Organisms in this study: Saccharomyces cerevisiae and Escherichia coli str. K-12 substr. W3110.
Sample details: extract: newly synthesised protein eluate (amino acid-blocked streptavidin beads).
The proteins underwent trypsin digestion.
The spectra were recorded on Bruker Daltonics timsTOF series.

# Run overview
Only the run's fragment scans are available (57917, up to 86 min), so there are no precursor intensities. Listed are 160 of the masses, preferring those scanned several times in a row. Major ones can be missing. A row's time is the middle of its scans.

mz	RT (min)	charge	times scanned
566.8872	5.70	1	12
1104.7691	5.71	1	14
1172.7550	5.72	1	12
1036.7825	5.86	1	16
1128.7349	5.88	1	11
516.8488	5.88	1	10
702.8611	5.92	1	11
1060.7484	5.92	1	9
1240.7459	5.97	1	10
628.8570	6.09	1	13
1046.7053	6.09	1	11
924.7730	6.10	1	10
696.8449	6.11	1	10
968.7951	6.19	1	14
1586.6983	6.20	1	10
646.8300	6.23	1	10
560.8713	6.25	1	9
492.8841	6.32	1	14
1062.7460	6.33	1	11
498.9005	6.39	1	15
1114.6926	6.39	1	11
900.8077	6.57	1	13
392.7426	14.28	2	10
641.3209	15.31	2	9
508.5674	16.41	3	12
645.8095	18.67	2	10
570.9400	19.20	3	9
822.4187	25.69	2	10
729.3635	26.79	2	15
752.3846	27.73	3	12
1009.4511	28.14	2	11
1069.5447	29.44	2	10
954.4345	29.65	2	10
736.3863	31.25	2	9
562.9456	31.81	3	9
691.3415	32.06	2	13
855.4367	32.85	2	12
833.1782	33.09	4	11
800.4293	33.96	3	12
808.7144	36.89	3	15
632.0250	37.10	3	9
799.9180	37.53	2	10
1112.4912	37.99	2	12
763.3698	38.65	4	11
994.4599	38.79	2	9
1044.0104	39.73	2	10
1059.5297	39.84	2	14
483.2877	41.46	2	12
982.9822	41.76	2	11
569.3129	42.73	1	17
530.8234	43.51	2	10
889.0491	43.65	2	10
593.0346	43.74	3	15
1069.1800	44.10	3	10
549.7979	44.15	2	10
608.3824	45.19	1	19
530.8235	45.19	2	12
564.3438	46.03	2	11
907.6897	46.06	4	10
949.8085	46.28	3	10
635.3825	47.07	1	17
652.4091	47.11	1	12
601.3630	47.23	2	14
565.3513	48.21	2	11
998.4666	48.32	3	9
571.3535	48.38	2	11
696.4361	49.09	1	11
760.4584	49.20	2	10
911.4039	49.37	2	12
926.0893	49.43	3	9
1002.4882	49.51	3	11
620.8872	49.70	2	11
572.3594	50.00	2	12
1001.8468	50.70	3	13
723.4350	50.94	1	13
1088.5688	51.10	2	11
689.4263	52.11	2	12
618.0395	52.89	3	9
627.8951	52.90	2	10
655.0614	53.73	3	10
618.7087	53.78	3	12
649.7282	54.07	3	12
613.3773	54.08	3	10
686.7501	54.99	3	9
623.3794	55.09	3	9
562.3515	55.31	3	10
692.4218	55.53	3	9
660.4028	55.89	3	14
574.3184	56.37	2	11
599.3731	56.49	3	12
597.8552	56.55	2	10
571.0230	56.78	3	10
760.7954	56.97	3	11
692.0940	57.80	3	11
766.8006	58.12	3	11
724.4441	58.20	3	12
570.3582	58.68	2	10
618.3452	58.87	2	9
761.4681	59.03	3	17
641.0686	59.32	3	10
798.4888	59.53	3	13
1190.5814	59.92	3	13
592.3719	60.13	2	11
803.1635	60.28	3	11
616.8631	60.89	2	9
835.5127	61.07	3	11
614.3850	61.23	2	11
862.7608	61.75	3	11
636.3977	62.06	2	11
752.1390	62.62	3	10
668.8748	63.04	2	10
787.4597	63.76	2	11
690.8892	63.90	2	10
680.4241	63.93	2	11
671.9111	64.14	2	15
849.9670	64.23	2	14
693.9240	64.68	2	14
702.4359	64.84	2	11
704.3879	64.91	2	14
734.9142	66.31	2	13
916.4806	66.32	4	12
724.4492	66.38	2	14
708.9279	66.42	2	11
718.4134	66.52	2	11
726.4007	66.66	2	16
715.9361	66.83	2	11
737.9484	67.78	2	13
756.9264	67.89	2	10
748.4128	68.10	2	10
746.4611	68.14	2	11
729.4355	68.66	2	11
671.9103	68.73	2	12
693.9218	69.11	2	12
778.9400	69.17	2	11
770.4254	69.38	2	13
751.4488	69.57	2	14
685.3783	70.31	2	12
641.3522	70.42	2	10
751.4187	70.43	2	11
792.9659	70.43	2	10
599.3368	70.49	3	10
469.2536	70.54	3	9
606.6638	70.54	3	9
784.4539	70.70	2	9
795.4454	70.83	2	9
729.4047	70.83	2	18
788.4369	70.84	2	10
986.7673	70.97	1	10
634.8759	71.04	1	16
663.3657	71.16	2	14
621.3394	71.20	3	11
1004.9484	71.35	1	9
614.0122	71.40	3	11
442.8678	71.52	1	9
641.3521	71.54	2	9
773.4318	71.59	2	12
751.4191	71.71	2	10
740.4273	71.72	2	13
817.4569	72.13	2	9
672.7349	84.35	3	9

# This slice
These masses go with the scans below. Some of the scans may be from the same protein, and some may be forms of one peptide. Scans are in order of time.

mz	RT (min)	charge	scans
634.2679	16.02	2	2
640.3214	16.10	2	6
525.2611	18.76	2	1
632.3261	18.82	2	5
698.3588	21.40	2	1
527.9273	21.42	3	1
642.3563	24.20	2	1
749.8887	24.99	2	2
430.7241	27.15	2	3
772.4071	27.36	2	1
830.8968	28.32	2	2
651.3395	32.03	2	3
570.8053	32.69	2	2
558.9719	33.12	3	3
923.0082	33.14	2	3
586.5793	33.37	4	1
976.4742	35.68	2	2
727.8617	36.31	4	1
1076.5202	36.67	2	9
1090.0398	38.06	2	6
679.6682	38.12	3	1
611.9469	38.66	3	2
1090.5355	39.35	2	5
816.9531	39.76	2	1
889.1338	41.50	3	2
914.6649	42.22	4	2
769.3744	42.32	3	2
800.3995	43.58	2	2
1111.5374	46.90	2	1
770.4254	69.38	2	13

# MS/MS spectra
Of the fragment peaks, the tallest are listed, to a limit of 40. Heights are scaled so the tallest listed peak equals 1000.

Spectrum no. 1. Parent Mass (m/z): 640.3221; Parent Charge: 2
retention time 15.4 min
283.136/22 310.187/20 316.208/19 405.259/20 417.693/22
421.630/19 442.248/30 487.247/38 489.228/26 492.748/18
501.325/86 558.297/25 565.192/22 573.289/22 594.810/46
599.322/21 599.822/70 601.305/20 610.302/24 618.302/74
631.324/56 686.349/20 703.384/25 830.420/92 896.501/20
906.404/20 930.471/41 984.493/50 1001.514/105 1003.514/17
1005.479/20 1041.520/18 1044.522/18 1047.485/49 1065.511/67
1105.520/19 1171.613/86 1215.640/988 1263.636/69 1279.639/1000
Candidates, best first:
1. TIAM[Oxidation]GSSDGLRR [good]
Protein: ATP synthase subunit beta (atpD, P0ABB6)
Ion assignments: {"precursor": 1279.64, "y10-CH4SO": 1001.51, "y8-NH3": 830.42, "y4": 501.33, "y10": 1065.51, "precursor-H2O 2+": 631.32, "y10-H2O": 1047.49, "y9-CH4SO": 930.47, "y9-NH3 2+": 489.23, "y6": 703.38, "y5-NH3": 599.32, "y6-NH3": 686.35, "b11": 1105.52}

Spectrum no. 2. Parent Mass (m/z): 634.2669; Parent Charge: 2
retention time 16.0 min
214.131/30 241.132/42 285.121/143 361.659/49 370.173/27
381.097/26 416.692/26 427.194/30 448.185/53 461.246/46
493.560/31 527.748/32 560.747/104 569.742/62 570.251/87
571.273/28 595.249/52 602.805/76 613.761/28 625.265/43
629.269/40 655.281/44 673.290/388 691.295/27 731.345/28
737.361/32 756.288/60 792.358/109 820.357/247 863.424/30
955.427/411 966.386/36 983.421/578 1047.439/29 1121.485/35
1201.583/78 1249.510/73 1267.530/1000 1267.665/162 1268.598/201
Candidates, best first:
1. TREGNDFYHE [good]
Protein: ATP synthase subunit beta (atpD, P0ABB6)
Ion assignments: {"precursor": 1267.53, "b8": 983.42, "a8": 955.43, "b6": 673.29, "b7": 820.36, "y2": 285.12, "a7": 792.36, "b9 2+": 560.75, "y3": 448.19, "y4": 595.25, "b6-H2O": 655.28, "precursor-H2O 2+": 625.27, "b2-NH3": 241.13, "b8-NH3": 966.39, "b4-NH3": 427.19, "b3-NH3": 370.17}

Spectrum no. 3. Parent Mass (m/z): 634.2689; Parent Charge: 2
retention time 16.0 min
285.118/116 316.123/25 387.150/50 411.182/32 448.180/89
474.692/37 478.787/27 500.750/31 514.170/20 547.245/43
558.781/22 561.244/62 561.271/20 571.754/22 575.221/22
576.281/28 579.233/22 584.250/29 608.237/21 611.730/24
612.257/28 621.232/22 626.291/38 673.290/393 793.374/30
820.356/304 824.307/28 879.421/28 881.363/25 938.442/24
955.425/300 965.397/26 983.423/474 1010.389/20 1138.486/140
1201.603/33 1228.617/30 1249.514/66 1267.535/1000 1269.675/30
Same precursor as scan 2 and at about the same time. Recurring here: that scan's b6, b7, b8, y2 and y3.
Candidates, best first:
1. TREGNDFYHE [firm]
Protein: ATP synthase subunit beta (atpD, P0ABB6)
Ion assignments: {"precursor": 1267.54, "b8": 983.42, "b6": 673.29, "b7": 820.36, "a8": 955.43, "y2": 285.12, "y3": 448.18, "y6": 824.31, "b8-H2O": 965.40, "y8": 1010.39}

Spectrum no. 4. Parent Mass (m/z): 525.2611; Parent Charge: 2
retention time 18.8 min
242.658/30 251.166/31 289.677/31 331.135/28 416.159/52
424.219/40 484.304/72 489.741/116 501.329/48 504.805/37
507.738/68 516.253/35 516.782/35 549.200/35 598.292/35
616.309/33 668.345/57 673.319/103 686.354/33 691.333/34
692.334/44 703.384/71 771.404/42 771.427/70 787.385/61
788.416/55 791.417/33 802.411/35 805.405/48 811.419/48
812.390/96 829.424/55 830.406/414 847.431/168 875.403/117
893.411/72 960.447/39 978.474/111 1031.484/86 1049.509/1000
Against scan 1, this peptide measures about 230.12 Da lighter. The peaks in common include scan 1's y4 and y6. Moved by the same mass: scan 1's b11 to 875.40 (b9 here).
Candidates, best first:
1. AMGSSDGLRR [firm]
Protein: ATP synthase subunit beta (atpD, P0ABB6)
Ion assignments: {"precursor": 1049.51, "y8-NH3": 830.41, "y8": 847.43, "b9": 875.40, "y9 2+": 489.74, "y9": 978.47, "y4-NH3": 484.30, "y6": 703.38, "y8-H2O": 829.42, "b5-H2O": 416.16, "y4": 501.33, "y8 2+": 424.22, "b6": 549.20, "precursor-H2O 2+": 516.25, "y6-NH3": 686.35}

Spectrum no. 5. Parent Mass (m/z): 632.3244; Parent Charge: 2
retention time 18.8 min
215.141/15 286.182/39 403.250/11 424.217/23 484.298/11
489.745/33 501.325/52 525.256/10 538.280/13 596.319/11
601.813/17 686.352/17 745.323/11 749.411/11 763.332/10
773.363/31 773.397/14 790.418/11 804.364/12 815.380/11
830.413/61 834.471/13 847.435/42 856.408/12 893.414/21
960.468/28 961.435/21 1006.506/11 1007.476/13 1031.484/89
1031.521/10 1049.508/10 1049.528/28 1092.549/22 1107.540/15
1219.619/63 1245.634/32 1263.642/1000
Compared with scan 4, this peptide measures about 214.13 Da heavier. The peaks in common include scan 4's y4, y8, y8 2+ and y9 2+. Moved by the same mass: scan 4's b6 to 763.33 (b8 here).
Candidates, best first:
1. TIAMGSSDGLRR [good]
Protein: ATP synthase subunit beta (atpD, P0ABB6)
Ion assignments: {"precursor": 1263.64, "y8-NH3": 830.41, "y4": 501.33, "y8": 847.44, "b3": 286.18, "y9 2+": 489.75, "y9-H2O": 960.47, "y8 2+": 424.22, "y9-NH3": 961.44, "y6-NH3": 686.35, "b2": 215.14, "y7-NH3": 773.40, "y4-NH3": 484.30, "b8-H2O": 745.32, "y7": 790.42, "y10": 1049.51, "y10 2+": 525.26, "b8": 763.33, "y10-H2O": 1031.52}

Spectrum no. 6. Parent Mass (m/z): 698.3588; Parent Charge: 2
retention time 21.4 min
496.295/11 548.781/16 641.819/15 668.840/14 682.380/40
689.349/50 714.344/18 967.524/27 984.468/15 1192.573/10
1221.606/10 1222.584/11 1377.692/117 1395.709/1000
Candidates, best first:
1. IGEEERWAIHR [good]
Protein: ATP synthase subunit beta (atpD, P0ABB6)
Ion assignments: {"precursor": 1395.71, "precursor-H2O 2+": 689.35, "y5": 682.38, "y7": 967.52, "b6": 714.34, "y8 2+": 548.78, "y10 2+": 641.82, "b10": 1221.61}

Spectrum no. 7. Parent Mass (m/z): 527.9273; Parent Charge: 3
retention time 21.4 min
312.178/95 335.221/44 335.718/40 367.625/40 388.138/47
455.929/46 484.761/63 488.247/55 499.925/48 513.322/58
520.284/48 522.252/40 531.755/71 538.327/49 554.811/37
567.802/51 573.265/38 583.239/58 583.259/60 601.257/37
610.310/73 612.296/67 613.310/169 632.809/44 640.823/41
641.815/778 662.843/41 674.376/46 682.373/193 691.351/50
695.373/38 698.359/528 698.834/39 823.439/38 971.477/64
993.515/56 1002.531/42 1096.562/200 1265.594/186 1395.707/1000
Candidates, best first:
1. GEIGEEERWAIHR [firm]
Protein: ATP synthase subunit beta (atpD, P0ABB6)
Ion assignments: {"y11": 1395.71, "y10 2+": 641.82, "y11 2+": 698.36, "y8": 1096.56, "y5": 682.37, "y10-NH3": 1265.59, "y9 2+": 613.31, "y2": 312.18, "y10-H2O 2+": 632.81, "precursor-NH3 3+": 522.25}

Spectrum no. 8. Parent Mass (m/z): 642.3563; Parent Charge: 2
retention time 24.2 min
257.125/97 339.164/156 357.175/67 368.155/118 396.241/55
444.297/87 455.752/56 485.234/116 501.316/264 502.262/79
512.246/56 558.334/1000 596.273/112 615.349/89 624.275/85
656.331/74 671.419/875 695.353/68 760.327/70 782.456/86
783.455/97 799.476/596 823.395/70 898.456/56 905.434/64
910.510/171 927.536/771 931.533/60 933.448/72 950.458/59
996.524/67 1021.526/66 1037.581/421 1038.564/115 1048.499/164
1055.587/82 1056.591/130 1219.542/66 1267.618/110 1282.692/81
Candidates, best first:
1. EVQQQLGGGIVR [firm]
Protein: ATP synthase subunit beta (atpD, P0ABB6)
Ion assignments: {"y6": 558.33, "y7": 671.42, "y9": 927.54, "y8": 799.48, "y5": 501.32, "y9-NH3": 910.51, "b3-H2O": 339.16, "b4": 485.23, "y10-NH3": 1038.56, "b5-NH3": 596.27, "QQ internal": 257.13, "y4": 444.30, "y8-NH3": 782.46, "y10": 1055.59, "b8-NH3": 823.40, "b3": 357.18, "y9-NH3 2+": 455.75}

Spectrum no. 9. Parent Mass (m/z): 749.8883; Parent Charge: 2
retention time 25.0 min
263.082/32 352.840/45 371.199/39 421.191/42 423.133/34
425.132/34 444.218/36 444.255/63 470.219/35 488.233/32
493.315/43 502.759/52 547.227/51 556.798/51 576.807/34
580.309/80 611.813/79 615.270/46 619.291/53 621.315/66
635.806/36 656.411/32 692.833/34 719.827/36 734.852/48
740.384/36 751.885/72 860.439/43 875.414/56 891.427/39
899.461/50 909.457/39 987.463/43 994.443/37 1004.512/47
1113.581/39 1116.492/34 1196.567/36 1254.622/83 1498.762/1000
Candidates, best first:
1. LSGETLEHAVEVSK [tentative]
Protein: Uncharacterized protein YjaG (yjaG, P32680), if the peptide is right
Ion assignments: {"y11 2+": 621.32, "y10 2+": 556.80, "b5-H2O": 470.22, "b5": 488.23}

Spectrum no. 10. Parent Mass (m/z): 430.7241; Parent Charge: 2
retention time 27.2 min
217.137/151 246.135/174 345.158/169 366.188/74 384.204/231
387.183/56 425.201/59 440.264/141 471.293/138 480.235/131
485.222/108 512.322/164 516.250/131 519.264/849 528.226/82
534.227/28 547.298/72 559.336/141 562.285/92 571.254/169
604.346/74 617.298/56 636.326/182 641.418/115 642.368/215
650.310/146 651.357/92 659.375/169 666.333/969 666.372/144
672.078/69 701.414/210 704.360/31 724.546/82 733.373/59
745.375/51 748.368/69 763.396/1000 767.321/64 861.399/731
Candidates, best first: none found

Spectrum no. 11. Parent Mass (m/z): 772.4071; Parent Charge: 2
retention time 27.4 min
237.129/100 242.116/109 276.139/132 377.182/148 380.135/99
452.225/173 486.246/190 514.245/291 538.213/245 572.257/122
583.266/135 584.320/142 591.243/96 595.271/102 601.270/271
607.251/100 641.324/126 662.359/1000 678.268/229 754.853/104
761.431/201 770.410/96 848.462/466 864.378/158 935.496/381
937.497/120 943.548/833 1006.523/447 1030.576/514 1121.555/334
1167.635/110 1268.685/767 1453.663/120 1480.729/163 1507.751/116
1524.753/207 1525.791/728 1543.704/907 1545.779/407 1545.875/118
Candidates, best first: unassigned

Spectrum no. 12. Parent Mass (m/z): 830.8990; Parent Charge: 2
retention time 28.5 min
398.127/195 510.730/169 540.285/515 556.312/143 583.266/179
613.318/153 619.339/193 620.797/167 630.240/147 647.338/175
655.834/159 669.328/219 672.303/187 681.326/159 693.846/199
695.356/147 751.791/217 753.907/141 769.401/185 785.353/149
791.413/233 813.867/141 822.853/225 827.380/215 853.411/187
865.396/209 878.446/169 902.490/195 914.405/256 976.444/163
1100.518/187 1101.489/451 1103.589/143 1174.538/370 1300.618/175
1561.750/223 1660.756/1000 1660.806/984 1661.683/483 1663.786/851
Candidates, best first:
1. VSLVYGQMNEPPGNR [good]
Protein: ATP synthase subunit beta (atpD, P0ABB6)
Ion assignments: {"precursor": 1660.81, "y5": 540.29, "y8": 914.41, "y14": 1561.75, "y6": 669.33, "b6": 619.34, "y12-H2O 2+": 672.30, "b8": 878.45, "y12 2+": 681.33}

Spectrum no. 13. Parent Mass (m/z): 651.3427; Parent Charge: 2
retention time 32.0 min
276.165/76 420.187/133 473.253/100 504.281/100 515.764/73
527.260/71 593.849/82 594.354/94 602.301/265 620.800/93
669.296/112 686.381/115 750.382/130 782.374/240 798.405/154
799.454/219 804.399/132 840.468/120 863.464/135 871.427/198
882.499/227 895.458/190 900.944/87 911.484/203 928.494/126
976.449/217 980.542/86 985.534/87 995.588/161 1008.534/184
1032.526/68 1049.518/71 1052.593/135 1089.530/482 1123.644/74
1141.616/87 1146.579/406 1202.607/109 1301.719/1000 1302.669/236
Candidates, best first:
1. VIIGDRVEIGAC[Carbamidomethyl] [firm]
Protein: UDP-3-O-(3-hydroxymyristoyl)glucosamine N-acyltransferase (lpxD, P65323)
Ion assignments: {"y10": 1089.53, "b8": 882.50, "y9": 976.45, "b9": 995.59, "b10": 1052.59, "y4": 420.19, "y7": 804.40, "y11": 1202.61, "b11": 1123.64}

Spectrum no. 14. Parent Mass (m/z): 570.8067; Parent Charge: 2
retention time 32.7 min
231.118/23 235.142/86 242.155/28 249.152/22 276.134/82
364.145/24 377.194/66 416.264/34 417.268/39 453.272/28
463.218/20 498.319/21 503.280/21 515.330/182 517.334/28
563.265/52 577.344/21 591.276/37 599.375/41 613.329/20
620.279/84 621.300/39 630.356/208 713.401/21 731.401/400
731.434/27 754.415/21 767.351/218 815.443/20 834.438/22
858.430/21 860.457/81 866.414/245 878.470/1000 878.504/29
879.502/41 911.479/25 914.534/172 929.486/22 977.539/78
Candidates, best first:
1. YVFTDVQLR [firm]
Protein: 6-phospho-beta-glucosidase BglA (bglA, Q46829)
Ion assignments: {"y7": 878.47, "y6": 731.40, "y5": 630.36, "y4": 515.33, "a2": 235.14, "y7-H2O": 860.46, "y8": 977.54, "y3": 416.26, "y6-H2O": 713.40, "VFTD internal": 463.22, "y5-NH3": 613.33}
Another precursor seems to contribute: FQVFGADAMR, 2+, precursor 571.28. Ions: b2 276.13, y3 377.19, y6 620.28, y7 767.35, y8 866.41

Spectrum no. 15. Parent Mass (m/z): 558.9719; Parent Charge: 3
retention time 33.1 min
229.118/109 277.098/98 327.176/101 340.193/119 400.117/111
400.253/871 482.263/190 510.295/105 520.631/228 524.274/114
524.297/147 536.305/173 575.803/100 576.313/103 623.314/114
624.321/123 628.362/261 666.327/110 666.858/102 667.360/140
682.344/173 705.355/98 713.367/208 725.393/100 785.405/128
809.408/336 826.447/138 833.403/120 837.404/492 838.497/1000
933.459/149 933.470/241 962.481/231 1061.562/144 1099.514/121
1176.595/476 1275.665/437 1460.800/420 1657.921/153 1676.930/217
Candidates, best first:
1. DVKDLEHPIEVPVGK [good]
Protein: ATP synthase subunit beta (atpD, P0ABB6)
Ion assignments: {"y8": 838.50, "y4": 400.25, "b7": 837.40, "y13": 1460.80, "a7": 809.41, "y6": 628.36, "y14 3+": 520.63, "PIEVP internal": 536.31, "y12 2+ M+1": 667.36, "b9 2+": 524.27, "DL internal": 229.12, "y12 2+": 666.86}

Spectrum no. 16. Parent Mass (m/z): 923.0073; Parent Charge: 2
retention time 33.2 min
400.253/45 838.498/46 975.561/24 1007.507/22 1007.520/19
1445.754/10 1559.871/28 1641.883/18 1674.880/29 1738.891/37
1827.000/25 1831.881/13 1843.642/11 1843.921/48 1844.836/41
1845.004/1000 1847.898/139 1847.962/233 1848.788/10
Against scan 15, the neutral mass is about 170.11 Da heavier. The peaks in common include scan 15's y4 and y8. Shifted by that mass: scan 15's b7 to 1007.52 (b9 here).
Candidates, best first:
1. GLDVKDLEHPIEVPVGK [good]
Protein: ATP synthase subunit beta (atpD, P0ABB6)
Ion assignments: {"precursor": 1845.00, "y8": 838.50, "y4": 400.25, "y15": 1674.88, "y14": 1559.87, "y9": 975.56, "b9": 1007.52, "b15": 1641.88, "b13": 1445.75}

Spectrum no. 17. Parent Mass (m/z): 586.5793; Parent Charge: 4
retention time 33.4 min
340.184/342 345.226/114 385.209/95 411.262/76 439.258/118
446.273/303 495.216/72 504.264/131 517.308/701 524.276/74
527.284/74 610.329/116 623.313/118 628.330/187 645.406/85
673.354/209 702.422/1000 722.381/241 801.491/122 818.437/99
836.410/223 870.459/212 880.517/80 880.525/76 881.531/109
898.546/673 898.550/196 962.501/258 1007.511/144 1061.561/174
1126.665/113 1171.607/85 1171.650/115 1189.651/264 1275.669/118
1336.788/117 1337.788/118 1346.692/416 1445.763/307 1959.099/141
Relative to scan 16, this peptide measures about 498.29 Da heavier. Recurring here: that scan's b9 and b13. Shifted by that mass: scan 16's y4 to 898.55 (y9 here), y8 to 1336.79 (y13 here).
Candidates, best first:
1. GLDVKDLEHPIEVPVGKATLGR [firm]
Protein: ATP synthase subunit beta (atpD, P0ABB6)
Ion assignments: {"y7": 702.42, "y5": 517.31, "y9": 898.55, "b12": 1346.69, "PIE internal": 340.18, "b13": 1445.76, "y4": 446.27, "b8": 870.46, "b6": 628.33, "b9": 1007.51, "y18": 1959.10, "b9 2+": 504.26, "y8": 801.49, "y13 M+1": 1337.79, "PIEV internal": 439.26, "y13": 1336.79, "b6-H2O": 610.33, "y3": 345.23, "y11": 1126.67, "y9-NH3": 881.53, "b4": 385.21, "y6": 645.41, "y9-H2O": 880.53, "DLEH internal": 495.22}

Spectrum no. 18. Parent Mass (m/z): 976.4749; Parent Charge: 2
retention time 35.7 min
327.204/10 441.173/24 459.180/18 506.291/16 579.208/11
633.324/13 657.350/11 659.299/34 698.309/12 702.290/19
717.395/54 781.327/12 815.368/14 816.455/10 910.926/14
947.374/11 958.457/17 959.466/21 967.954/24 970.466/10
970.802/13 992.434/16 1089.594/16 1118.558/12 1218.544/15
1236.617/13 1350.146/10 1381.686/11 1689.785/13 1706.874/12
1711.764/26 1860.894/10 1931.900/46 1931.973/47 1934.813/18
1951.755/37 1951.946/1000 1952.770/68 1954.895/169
Candidates, best first:
1. GGTGDAISGFEGSVPNPYVK [good]
Protein: 6-phospho-beta-glucosidase BglA (bglA, Q46829)
Ion assignments: {"y6": 717.40, "b8": 659.30, "b6-H2O": 441.17, "precursor-NH3 2+": 967.95, "b6": 459.18, "y4": 506.29, "b11": 992.43, "y18-NH3 2+": 910.93, "y11": 1236.62, "b9-H2O": 698.31, "y7": 816.46}

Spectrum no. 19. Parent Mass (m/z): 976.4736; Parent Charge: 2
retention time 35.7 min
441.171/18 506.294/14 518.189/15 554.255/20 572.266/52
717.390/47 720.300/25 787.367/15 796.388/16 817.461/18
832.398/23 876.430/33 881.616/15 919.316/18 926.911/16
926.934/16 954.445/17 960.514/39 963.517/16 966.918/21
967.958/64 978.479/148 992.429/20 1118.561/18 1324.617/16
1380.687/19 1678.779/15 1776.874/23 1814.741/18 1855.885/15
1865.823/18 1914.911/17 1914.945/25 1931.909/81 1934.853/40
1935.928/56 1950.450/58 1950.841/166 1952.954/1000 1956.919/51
Same precursor as scan 18 and at about the same time. Shared peaks include scan 18's b11, y4 and y6.
Candidates, best first:
1. GGTGDAISGFEGSVPNPYVK [tentative]
Protein: 6-phospho-beta-glucosidase BglA (bglA, Q46829), if the peptide is right
Ion assignments: {"precursor-NH3 2+": 967.96, "b7": 572.27, "y6": 717.39, "y9": 960.51, "b7-H2O": 554.26, "b11": 992.43, "y13": 1380.69, "b6-H2O": 441.17, "y4": 506.29}

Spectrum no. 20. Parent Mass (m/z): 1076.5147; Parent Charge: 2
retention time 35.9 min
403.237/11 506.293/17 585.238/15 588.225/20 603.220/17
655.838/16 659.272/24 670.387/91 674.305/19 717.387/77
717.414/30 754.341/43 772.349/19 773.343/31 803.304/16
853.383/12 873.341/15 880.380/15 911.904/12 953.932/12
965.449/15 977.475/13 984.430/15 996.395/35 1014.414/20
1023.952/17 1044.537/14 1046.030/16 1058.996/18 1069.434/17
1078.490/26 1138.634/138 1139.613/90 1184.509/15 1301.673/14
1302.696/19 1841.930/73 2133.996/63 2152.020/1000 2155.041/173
Compared with scan 18, the neutral mass is about 200.08 Da heavier. Shared peaks include that scan's y4 and y6. Moved by the same mass: that scan's b6 to 659.27 (b8 here).
Candidates, best first:
1. AEGGTGDAISGFEGSVPNPYVK [tentative]
Protein: 6-phospho-beta-glucosidase BglA (bglA, Q46829), if the peptide is right
Ion assignments: {"precursor": 2152.02, "y6": 717.39, "b9-H2O": 754.34, "b8": 659.27, "b7": 588.23, "b9": 772.35, "y4": 506.29}

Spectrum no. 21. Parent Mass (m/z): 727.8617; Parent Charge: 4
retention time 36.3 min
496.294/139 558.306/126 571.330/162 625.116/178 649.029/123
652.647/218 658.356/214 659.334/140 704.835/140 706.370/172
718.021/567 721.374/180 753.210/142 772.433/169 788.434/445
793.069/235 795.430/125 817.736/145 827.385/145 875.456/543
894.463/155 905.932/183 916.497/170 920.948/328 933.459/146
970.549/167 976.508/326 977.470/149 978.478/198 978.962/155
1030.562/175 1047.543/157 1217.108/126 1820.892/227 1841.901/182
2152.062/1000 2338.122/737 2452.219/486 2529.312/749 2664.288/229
Candidates, best first:
1. IMNVLGEPVDMKGEIGEEERWAIHR [good]
Protein: ATP synthase subunit beta (atpD, P0ABB6)
Ion assignments: {"y18": 2152.06, "y20": 2338.12, "y18 3+": 718.02, "y15 2+": 920.95, "y23": 2664.29, "y16 3+": 652.65, "y16 2+": 978.48, "b5": 571.33, "y21 3+": 817.74, "y4": 496.29, "y21-H2O 2+": 1217.11}

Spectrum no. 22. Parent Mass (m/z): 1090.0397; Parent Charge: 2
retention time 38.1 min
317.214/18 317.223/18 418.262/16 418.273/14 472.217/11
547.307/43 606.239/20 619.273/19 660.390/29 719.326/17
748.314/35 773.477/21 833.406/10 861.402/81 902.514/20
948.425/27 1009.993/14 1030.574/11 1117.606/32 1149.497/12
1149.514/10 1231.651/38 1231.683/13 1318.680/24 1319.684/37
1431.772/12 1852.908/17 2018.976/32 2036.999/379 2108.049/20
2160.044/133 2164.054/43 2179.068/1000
Candidates, best first:
1. AAPSYEELSNSQELLETGIK [firm]
Protein: ATP synthase subunit beta (atpD, P0ABB6)
Ion assignments: {"precursor": 2179.07, "y18": 2037.00, "b8": 861.40, "y5": 547.31, "y11": 1231.65, "y12 M+1": 1319.68, "b7": 748.31, "y10": 1117.61, "y18-H2O": 2018.98, "y6": 660.39, "b9": 948.43, "y12": 1318.68, "y7": 773.48, "PSYEE internal": 606.24, "y19": 2108.05, "y8": 902.51, "b6": 619.27, "y3": 317.21, "y16": 1852.91, "PSYEEL internal": 719.33, "y4": 418.26, "y18-H2O 2+": 1009.99, "y13": 1431.77, "b5-H2O": 472.22, "y9": 1030.57, "a8": 833.41, "b11": 1149.51}

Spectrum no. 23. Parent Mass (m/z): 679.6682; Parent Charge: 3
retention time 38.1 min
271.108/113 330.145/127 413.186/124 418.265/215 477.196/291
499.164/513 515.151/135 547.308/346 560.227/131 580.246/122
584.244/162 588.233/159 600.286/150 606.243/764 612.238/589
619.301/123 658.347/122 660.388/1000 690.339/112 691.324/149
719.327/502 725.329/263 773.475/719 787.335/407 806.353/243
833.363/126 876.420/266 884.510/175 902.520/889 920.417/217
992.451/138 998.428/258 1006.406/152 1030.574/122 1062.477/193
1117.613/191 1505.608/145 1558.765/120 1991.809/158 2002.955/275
Against scan 22, this peptide measures about 142.08 Da lighter. Recurring here: scan 22's y4, y5, y6, y7, y8, y9 and y10. Shifted by that mass: scan 22's b6 to 477.20 (b4 here), b7 to 606.24 (b5 here), b8 to 719.33 (b6 here), b9 to 806.35 (b7 here).
Candidates, best first:
1. PSYEELSNSQELLETGIK [firm]
Protein: ATP synthase subunit beta (atpD, P0ABB6)
Ion assignments: {"y6": 660.39, "y8": 902.52, "b5": 606.24, "y7": 773.48, "b6": 719.33, "y5": 547.31, "b4": 477.20, "b7": 806.35, "y4": 418.27, "y10": 1117.61, "y8-H2O": 884.51, "b5-H2O": 588.23, "a6": 691.32, "b3-H2O": 330.15, "y9": 1030.57}

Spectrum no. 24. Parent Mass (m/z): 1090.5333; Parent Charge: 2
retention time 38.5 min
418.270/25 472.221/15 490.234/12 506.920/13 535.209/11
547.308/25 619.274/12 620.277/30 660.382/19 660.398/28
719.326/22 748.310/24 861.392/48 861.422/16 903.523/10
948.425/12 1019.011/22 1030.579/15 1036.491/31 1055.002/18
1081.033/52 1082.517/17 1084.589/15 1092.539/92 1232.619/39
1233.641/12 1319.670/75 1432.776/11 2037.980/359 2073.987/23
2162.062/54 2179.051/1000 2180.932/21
Compared with scan 22, this peptide measures about 0.99 Da heavier. Recurring here: that scan's b6, b7, b8, b9, y4, y5, y6 and y9. Shifted by that mass: that scan's y11 to 1232.62, y12 to 1319.67, y13 to 1432.78, y18 to 2037.98.
Candidates, best first:
1. AAPSYEELSN[Deamidated]SQELLETGIK [good]
Protein: ATP synthase subunit beta (atpD, P0ABB6)
Ion assignments: {"y18": 2037.98, "y12": 1319.67, "b8": 861.39, "y11": 1232.62, "y6": 660.40, "y5": 547.31, "y4": 418.27, "b7": 748.31, "PSYEEL internal": 719.33, "y19 2+": 1055.00, "b5-H2O": 472.22, "y9": 1030.58, "b9": 948.43, "b6": 619.27, "b5": 490.23, "y13": 1432.78}

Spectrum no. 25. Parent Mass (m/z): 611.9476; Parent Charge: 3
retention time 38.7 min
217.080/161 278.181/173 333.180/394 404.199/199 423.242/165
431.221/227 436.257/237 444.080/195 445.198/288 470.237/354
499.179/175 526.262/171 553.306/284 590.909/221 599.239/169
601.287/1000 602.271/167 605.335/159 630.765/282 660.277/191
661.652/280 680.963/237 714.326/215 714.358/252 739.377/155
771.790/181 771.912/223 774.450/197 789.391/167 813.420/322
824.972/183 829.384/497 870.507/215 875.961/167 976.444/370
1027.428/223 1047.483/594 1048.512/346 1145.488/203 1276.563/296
Candidates, best first:
1. SLDEINDAFDLMHEGK [firm]
Protein: S-(hydroxymethyl)glutathione dehydrogenase (frmA, Q8X5J4)
Ion assignments: {"y5": 601.29, "y9": 1047.48, "y7": 829.38, "y3": 333.18, "y8": 976.44, "y4": 470.24, "y11": 1276.56, "b4": 445.20, "y6": 714.36, "y10-NH3": 1145.49}

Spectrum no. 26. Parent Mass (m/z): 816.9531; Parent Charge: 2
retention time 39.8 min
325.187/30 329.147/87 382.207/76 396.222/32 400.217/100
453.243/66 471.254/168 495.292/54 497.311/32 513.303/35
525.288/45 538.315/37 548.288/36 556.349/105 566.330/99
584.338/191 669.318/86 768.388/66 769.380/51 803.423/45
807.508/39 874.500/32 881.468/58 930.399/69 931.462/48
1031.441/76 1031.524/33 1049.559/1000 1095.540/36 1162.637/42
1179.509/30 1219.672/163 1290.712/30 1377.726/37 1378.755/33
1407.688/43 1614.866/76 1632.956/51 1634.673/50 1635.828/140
Candidates, best first:
1. AIASAGLPALVSNSFSK [firm]
Protein: Aromatic-amino-acid aminotransferase (tyrB, P04693)
Ion assignments: {"y10": 1049.56, "b7": 584.34, "b6": 471.25, "y12": 1219.67, "b7-H2O": 566.33, "y6": 669.32, "b6-H2O": 453.24, "y7": 768.39, "y8": 881.47, "y10 2+": 525.29, "y11": 1162.64, "y14": 1377.73, "b5-H2O": 396.22, "b4-H2O": 325.19, "y13": 1290.71}

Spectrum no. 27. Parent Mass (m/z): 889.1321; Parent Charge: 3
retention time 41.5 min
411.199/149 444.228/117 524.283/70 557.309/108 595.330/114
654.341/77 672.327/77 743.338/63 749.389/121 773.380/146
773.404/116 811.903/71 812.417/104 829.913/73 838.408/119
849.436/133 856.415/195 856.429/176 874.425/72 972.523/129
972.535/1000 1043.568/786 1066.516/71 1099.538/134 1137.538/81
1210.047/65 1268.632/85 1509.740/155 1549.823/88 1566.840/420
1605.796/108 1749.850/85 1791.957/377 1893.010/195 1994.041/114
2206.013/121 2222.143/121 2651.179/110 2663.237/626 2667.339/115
Candidates, best first:
1. MAQILDTTPQPAQNIAPSAVIDATAK [good]
Protein: UDP-3-O-(3-hydroxymyristoyl)glucosamine N-acyltransferase (lpxD, P65323)
Ion assignments: {"y10": 972.54, "y11": 1043.57, "y16": 1566.84, "y18": 1791.96, "y19": 1893.01, "b8-H2O": 856.43, "b14": 1509.74, "PAQN internal": 411.20, "b7": 773.38, "b10": 1099.54, "y22": 2222.14, "b4": 444.23, "y20": 1994.04, "b15-NH3": 1605.80, "b5": 557.31, "y16-NH3": 1549.82, "b6": 672.33, "b8": 874.43, "PAQNI internal": 524.28}

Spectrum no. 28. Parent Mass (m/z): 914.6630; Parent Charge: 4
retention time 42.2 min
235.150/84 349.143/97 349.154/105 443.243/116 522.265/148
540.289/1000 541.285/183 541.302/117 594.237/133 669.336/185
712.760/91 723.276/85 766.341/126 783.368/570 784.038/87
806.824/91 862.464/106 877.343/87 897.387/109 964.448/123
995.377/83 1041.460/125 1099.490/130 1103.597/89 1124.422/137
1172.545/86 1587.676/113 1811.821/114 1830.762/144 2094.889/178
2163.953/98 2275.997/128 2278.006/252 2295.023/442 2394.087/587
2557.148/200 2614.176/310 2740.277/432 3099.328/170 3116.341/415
Relative to scan 12, this peptide measures about 1994.84 Da heavier. The peaks in common include scan 12's y5 and y6. Shifted by that mass: that scan's b6 to 2614.18 (b23 here).
Candidates, best first:
1. EGNDFYHEMTDSNVIDKVSLVYGQMNEPPGNR [good]
Protein: ATP synthase subunit beta (atpD, P0ABB6)
Ion assignments: {"y5": 540.29, "b21": 2394.09, "y7": 783.37, "b20": 2295.02, "b27": 3116.34, "b23": 2614.18, "b20-NH3": 2278.01, "b22": 2557.15, "y6": 669.34, "b18": 2094.89, "b27-NH3": 3099.33, "y10": 1099.49, "y7-NH3": 766.34, "y4": 443.24, "y8-NH3": 897.39, "b19-H2O": 2163.95}

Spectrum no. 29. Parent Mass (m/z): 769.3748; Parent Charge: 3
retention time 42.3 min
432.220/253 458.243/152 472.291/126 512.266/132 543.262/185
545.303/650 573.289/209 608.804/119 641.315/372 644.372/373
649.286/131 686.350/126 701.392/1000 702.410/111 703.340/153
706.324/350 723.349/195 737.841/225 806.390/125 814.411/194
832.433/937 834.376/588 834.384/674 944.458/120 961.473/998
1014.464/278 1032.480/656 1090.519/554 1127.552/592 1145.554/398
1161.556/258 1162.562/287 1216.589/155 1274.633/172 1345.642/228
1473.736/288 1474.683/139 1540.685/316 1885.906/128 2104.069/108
Candidates, best first:
1. MPSAVGYQPTLAEEMGVLQER [good]
2. PMSAVGYQPTLAEEMGVLQER [speculative]
Two adjacent residues could be the other way round.
Protein: ATP synthase subunit beta (atpD, P0ABB6)
Ion assignments for the first candidate: {"y6": 701.39, "y8": 961.47, "y7": 832.43, "b8": 834.38, "b10": 1032.48, "y4": 545.30, "b11-H2O": 1127.55, "y9": 1090.52, "b11": 1145.55, "y5": 644.37, "PTLAEE internal": 641.32, "b7": 706.32, "y10 M+1": 1162.56, "b10-H2O": 1014.46, "y10": 1161.56, "y3": 432.22, "b13": 1345.64, "b6": 543.26, "y11": 1274.63, "b14": 1474.68, "a8": 806.39, "y8-NH3": 944.46}

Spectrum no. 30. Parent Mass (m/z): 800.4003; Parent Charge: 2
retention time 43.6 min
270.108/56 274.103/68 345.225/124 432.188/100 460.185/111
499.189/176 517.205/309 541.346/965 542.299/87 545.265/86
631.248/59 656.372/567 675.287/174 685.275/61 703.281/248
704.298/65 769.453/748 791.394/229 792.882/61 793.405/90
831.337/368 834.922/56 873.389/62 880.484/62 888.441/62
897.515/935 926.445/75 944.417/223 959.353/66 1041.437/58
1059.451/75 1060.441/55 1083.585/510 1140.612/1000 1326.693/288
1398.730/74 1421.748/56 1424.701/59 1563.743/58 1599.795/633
Candidates, best first:
1. ASDWGWQIDPVGLR [firm]
Protein: 6-phospho-beta-glucosidase BglA (bglA, Q46829)
Ion assignments: {"y10": 1140.61, "y5": 541.35, "y8": 897.52, "y7": 769.45, "precursor": 1599.80, "y6": 656.37, "y9": 1083.59, "b7": 831.34, "b5": 517.21, "y11": 1326.69, "b6": 703.28, "precursor-H2O 2+": 791.39, "b8": 944.42, "b5-H2O": 499.19, "a6": 675.29, "y3": 345.23, "b4": 460.19, "a4": 432.19, "y9 2+": 542.30, "b9": 1059.45, "b3": 274.10, "y8-NH3": 880.48, "b6-H2O": 685.28, "y12-NH3": 1424.70, "b9-H2O": 1041.44}

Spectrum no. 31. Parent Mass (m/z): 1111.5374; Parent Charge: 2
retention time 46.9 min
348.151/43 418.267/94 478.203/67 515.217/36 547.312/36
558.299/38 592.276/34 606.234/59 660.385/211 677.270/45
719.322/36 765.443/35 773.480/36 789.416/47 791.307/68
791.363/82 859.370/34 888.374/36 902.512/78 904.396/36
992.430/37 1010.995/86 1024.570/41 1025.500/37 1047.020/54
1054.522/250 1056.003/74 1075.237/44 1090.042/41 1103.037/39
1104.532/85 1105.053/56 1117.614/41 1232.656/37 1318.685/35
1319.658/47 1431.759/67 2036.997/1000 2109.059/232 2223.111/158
Against scan 22, the neutral mass is about 43.00 Da heavier. Recurring here: that scan's y5, y6, y7, y8, y10, y12, y13 and y18. Shifted by that mass: scan 22's b7 to 791.31, b8 to 904.40.
Candidates, best first:
1. [Carbamyl]-AAPSYEELSNSQELLETGIK [good]
Protein: ATP synthase subunit beta (atpD, P0ABB6)
Ion assignments: {"y18": 2037.00, "y19 2+": 1054.52, "y6": 660.39, "y4": 418.27, "y8": 902.51, "b7": 791.31, "y13": 1431.76, "y10": 1117.61, "precursor-NH3 2+": 1103.04, "PSYEEL internal": 719.32, "b5-H2O": 515.22, "y5": 547.31, "y7": 773.48, "b8": 904.40, "y12": 1318.69}

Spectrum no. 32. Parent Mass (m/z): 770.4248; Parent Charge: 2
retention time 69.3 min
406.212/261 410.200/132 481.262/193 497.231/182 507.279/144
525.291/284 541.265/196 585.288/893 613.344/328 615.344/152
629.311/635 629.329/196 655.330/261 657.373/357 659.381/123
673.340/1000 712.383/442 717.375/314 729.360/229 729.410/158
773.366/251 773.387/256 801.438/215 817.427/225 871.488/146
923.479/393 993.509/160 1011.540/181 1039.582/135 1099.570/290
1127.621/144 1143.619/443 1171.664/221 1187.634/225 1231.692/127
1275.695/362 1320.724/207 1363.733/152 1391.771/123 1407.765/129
Candidates, best first: no reliable match

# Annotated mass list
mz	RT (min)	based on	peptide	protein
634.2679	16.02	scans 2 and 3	TREGNDFYHE	atpD
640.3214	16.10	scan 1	TIAM[Oxidation]GSSDGLRR	atpD
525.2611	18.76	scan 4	AMGSSDGLRR	atpD
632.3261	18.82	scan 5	TIAMGSSDGLRR	atpD
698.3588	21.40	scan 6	IGEEERWAIHR	atpD
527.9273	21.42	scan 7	GEIGEEERWAIHR	atpD
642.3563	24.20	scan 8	EVQQQLGGGIVR	atpD
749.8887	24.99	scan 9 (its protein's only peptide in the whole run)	LSGETLEHAVEVSK (uncertain)	yjaG, if the peptide is right (rests on one peptide)
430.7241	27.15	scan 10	unlabelled	-
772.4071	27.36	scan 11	unlabelled	-
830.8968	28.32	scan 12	VSLVYGQMNEPPGNR	atpD
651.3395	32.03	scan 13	VIIGDRVEIGAC[Carbamidomethyl]	lpxD
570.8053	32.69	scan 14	YVFTDVQLR	bglA
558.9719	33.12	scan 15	DVKDLEHPIEVPVGK	atpD
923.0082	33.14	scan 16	GLDVKDLEHPIEVPVGK	atpD
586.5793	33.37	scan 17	GLDVKDLEHPIEVPVGKATLGR	atpD
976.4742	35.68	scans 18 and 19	GGTGDAISGFEGSVPNPYVK	bglA
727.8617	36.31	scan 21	IMNVLGEPVDMKGEIGEEERWAIHR	atpD
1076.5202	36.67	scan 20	AEGGTGDAISGFEGSVPNPYVK (uncertain)	bglA, if the peptide is right
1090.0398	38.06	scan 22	AAPSYEELSNSQELLETGIK	atpD
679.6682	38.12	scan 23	PSYEELSNSQELLETGIK	atpD
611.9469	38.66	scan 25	SLDEINDAFDLMHEGK	frmA
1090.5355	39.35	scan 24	AAPSYEELSN[Deamidated]SQELLETGIK	atpD
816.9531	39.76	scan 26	AIASAGLPALVSNSFSK	tyrB
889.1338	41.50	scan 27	MAQILDTTPQPAQNIAPSAVIDATAK	lpxD
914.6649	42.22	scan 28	EGNDFYHEMTDSNVIDKVSLVYGQMNEPPGNR	atpD
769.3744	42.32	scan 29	MPSAVGYQPTLAEEMGVLQER	atpD
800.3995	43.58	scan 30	ASDWGWQIDPVGLR	bglA
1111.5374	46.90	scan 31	[Carbamyl]-AAPSYEELSNSQELLETGIK	atpD
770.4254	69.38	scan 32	likely an ethoxylated polymer, in a series with steps of C2H4O	-

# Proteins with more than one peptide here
- Scans 1, 2, 3, 4, 5, 6, 7, 8, 12, 15, 16, 17, 21, 22, 23, 24, 28, 29 and 31: 15 peptides of ATP synthase subunit beta (atpD, P0ABB6). These scans cover residues 42-132, 184-217 and 262-282 of its 460 residues.
- Scans 13 and 27: 2 peptides of UDP-3-O-(3-hydroxymyristoyl)glucosamine N-acyltransferase (lpxD, P65323). These scans cover residues 86-111 and 201-212 of its 341 residues.
- Scans 14, 18 and 30: 3 peptides of 6-phospho-beta-glucosidase BglA (bglA, Q46829). These scans cover residues 268-276 and 326-359 of its 479 residues. Scans 19 and 20 may belong here too.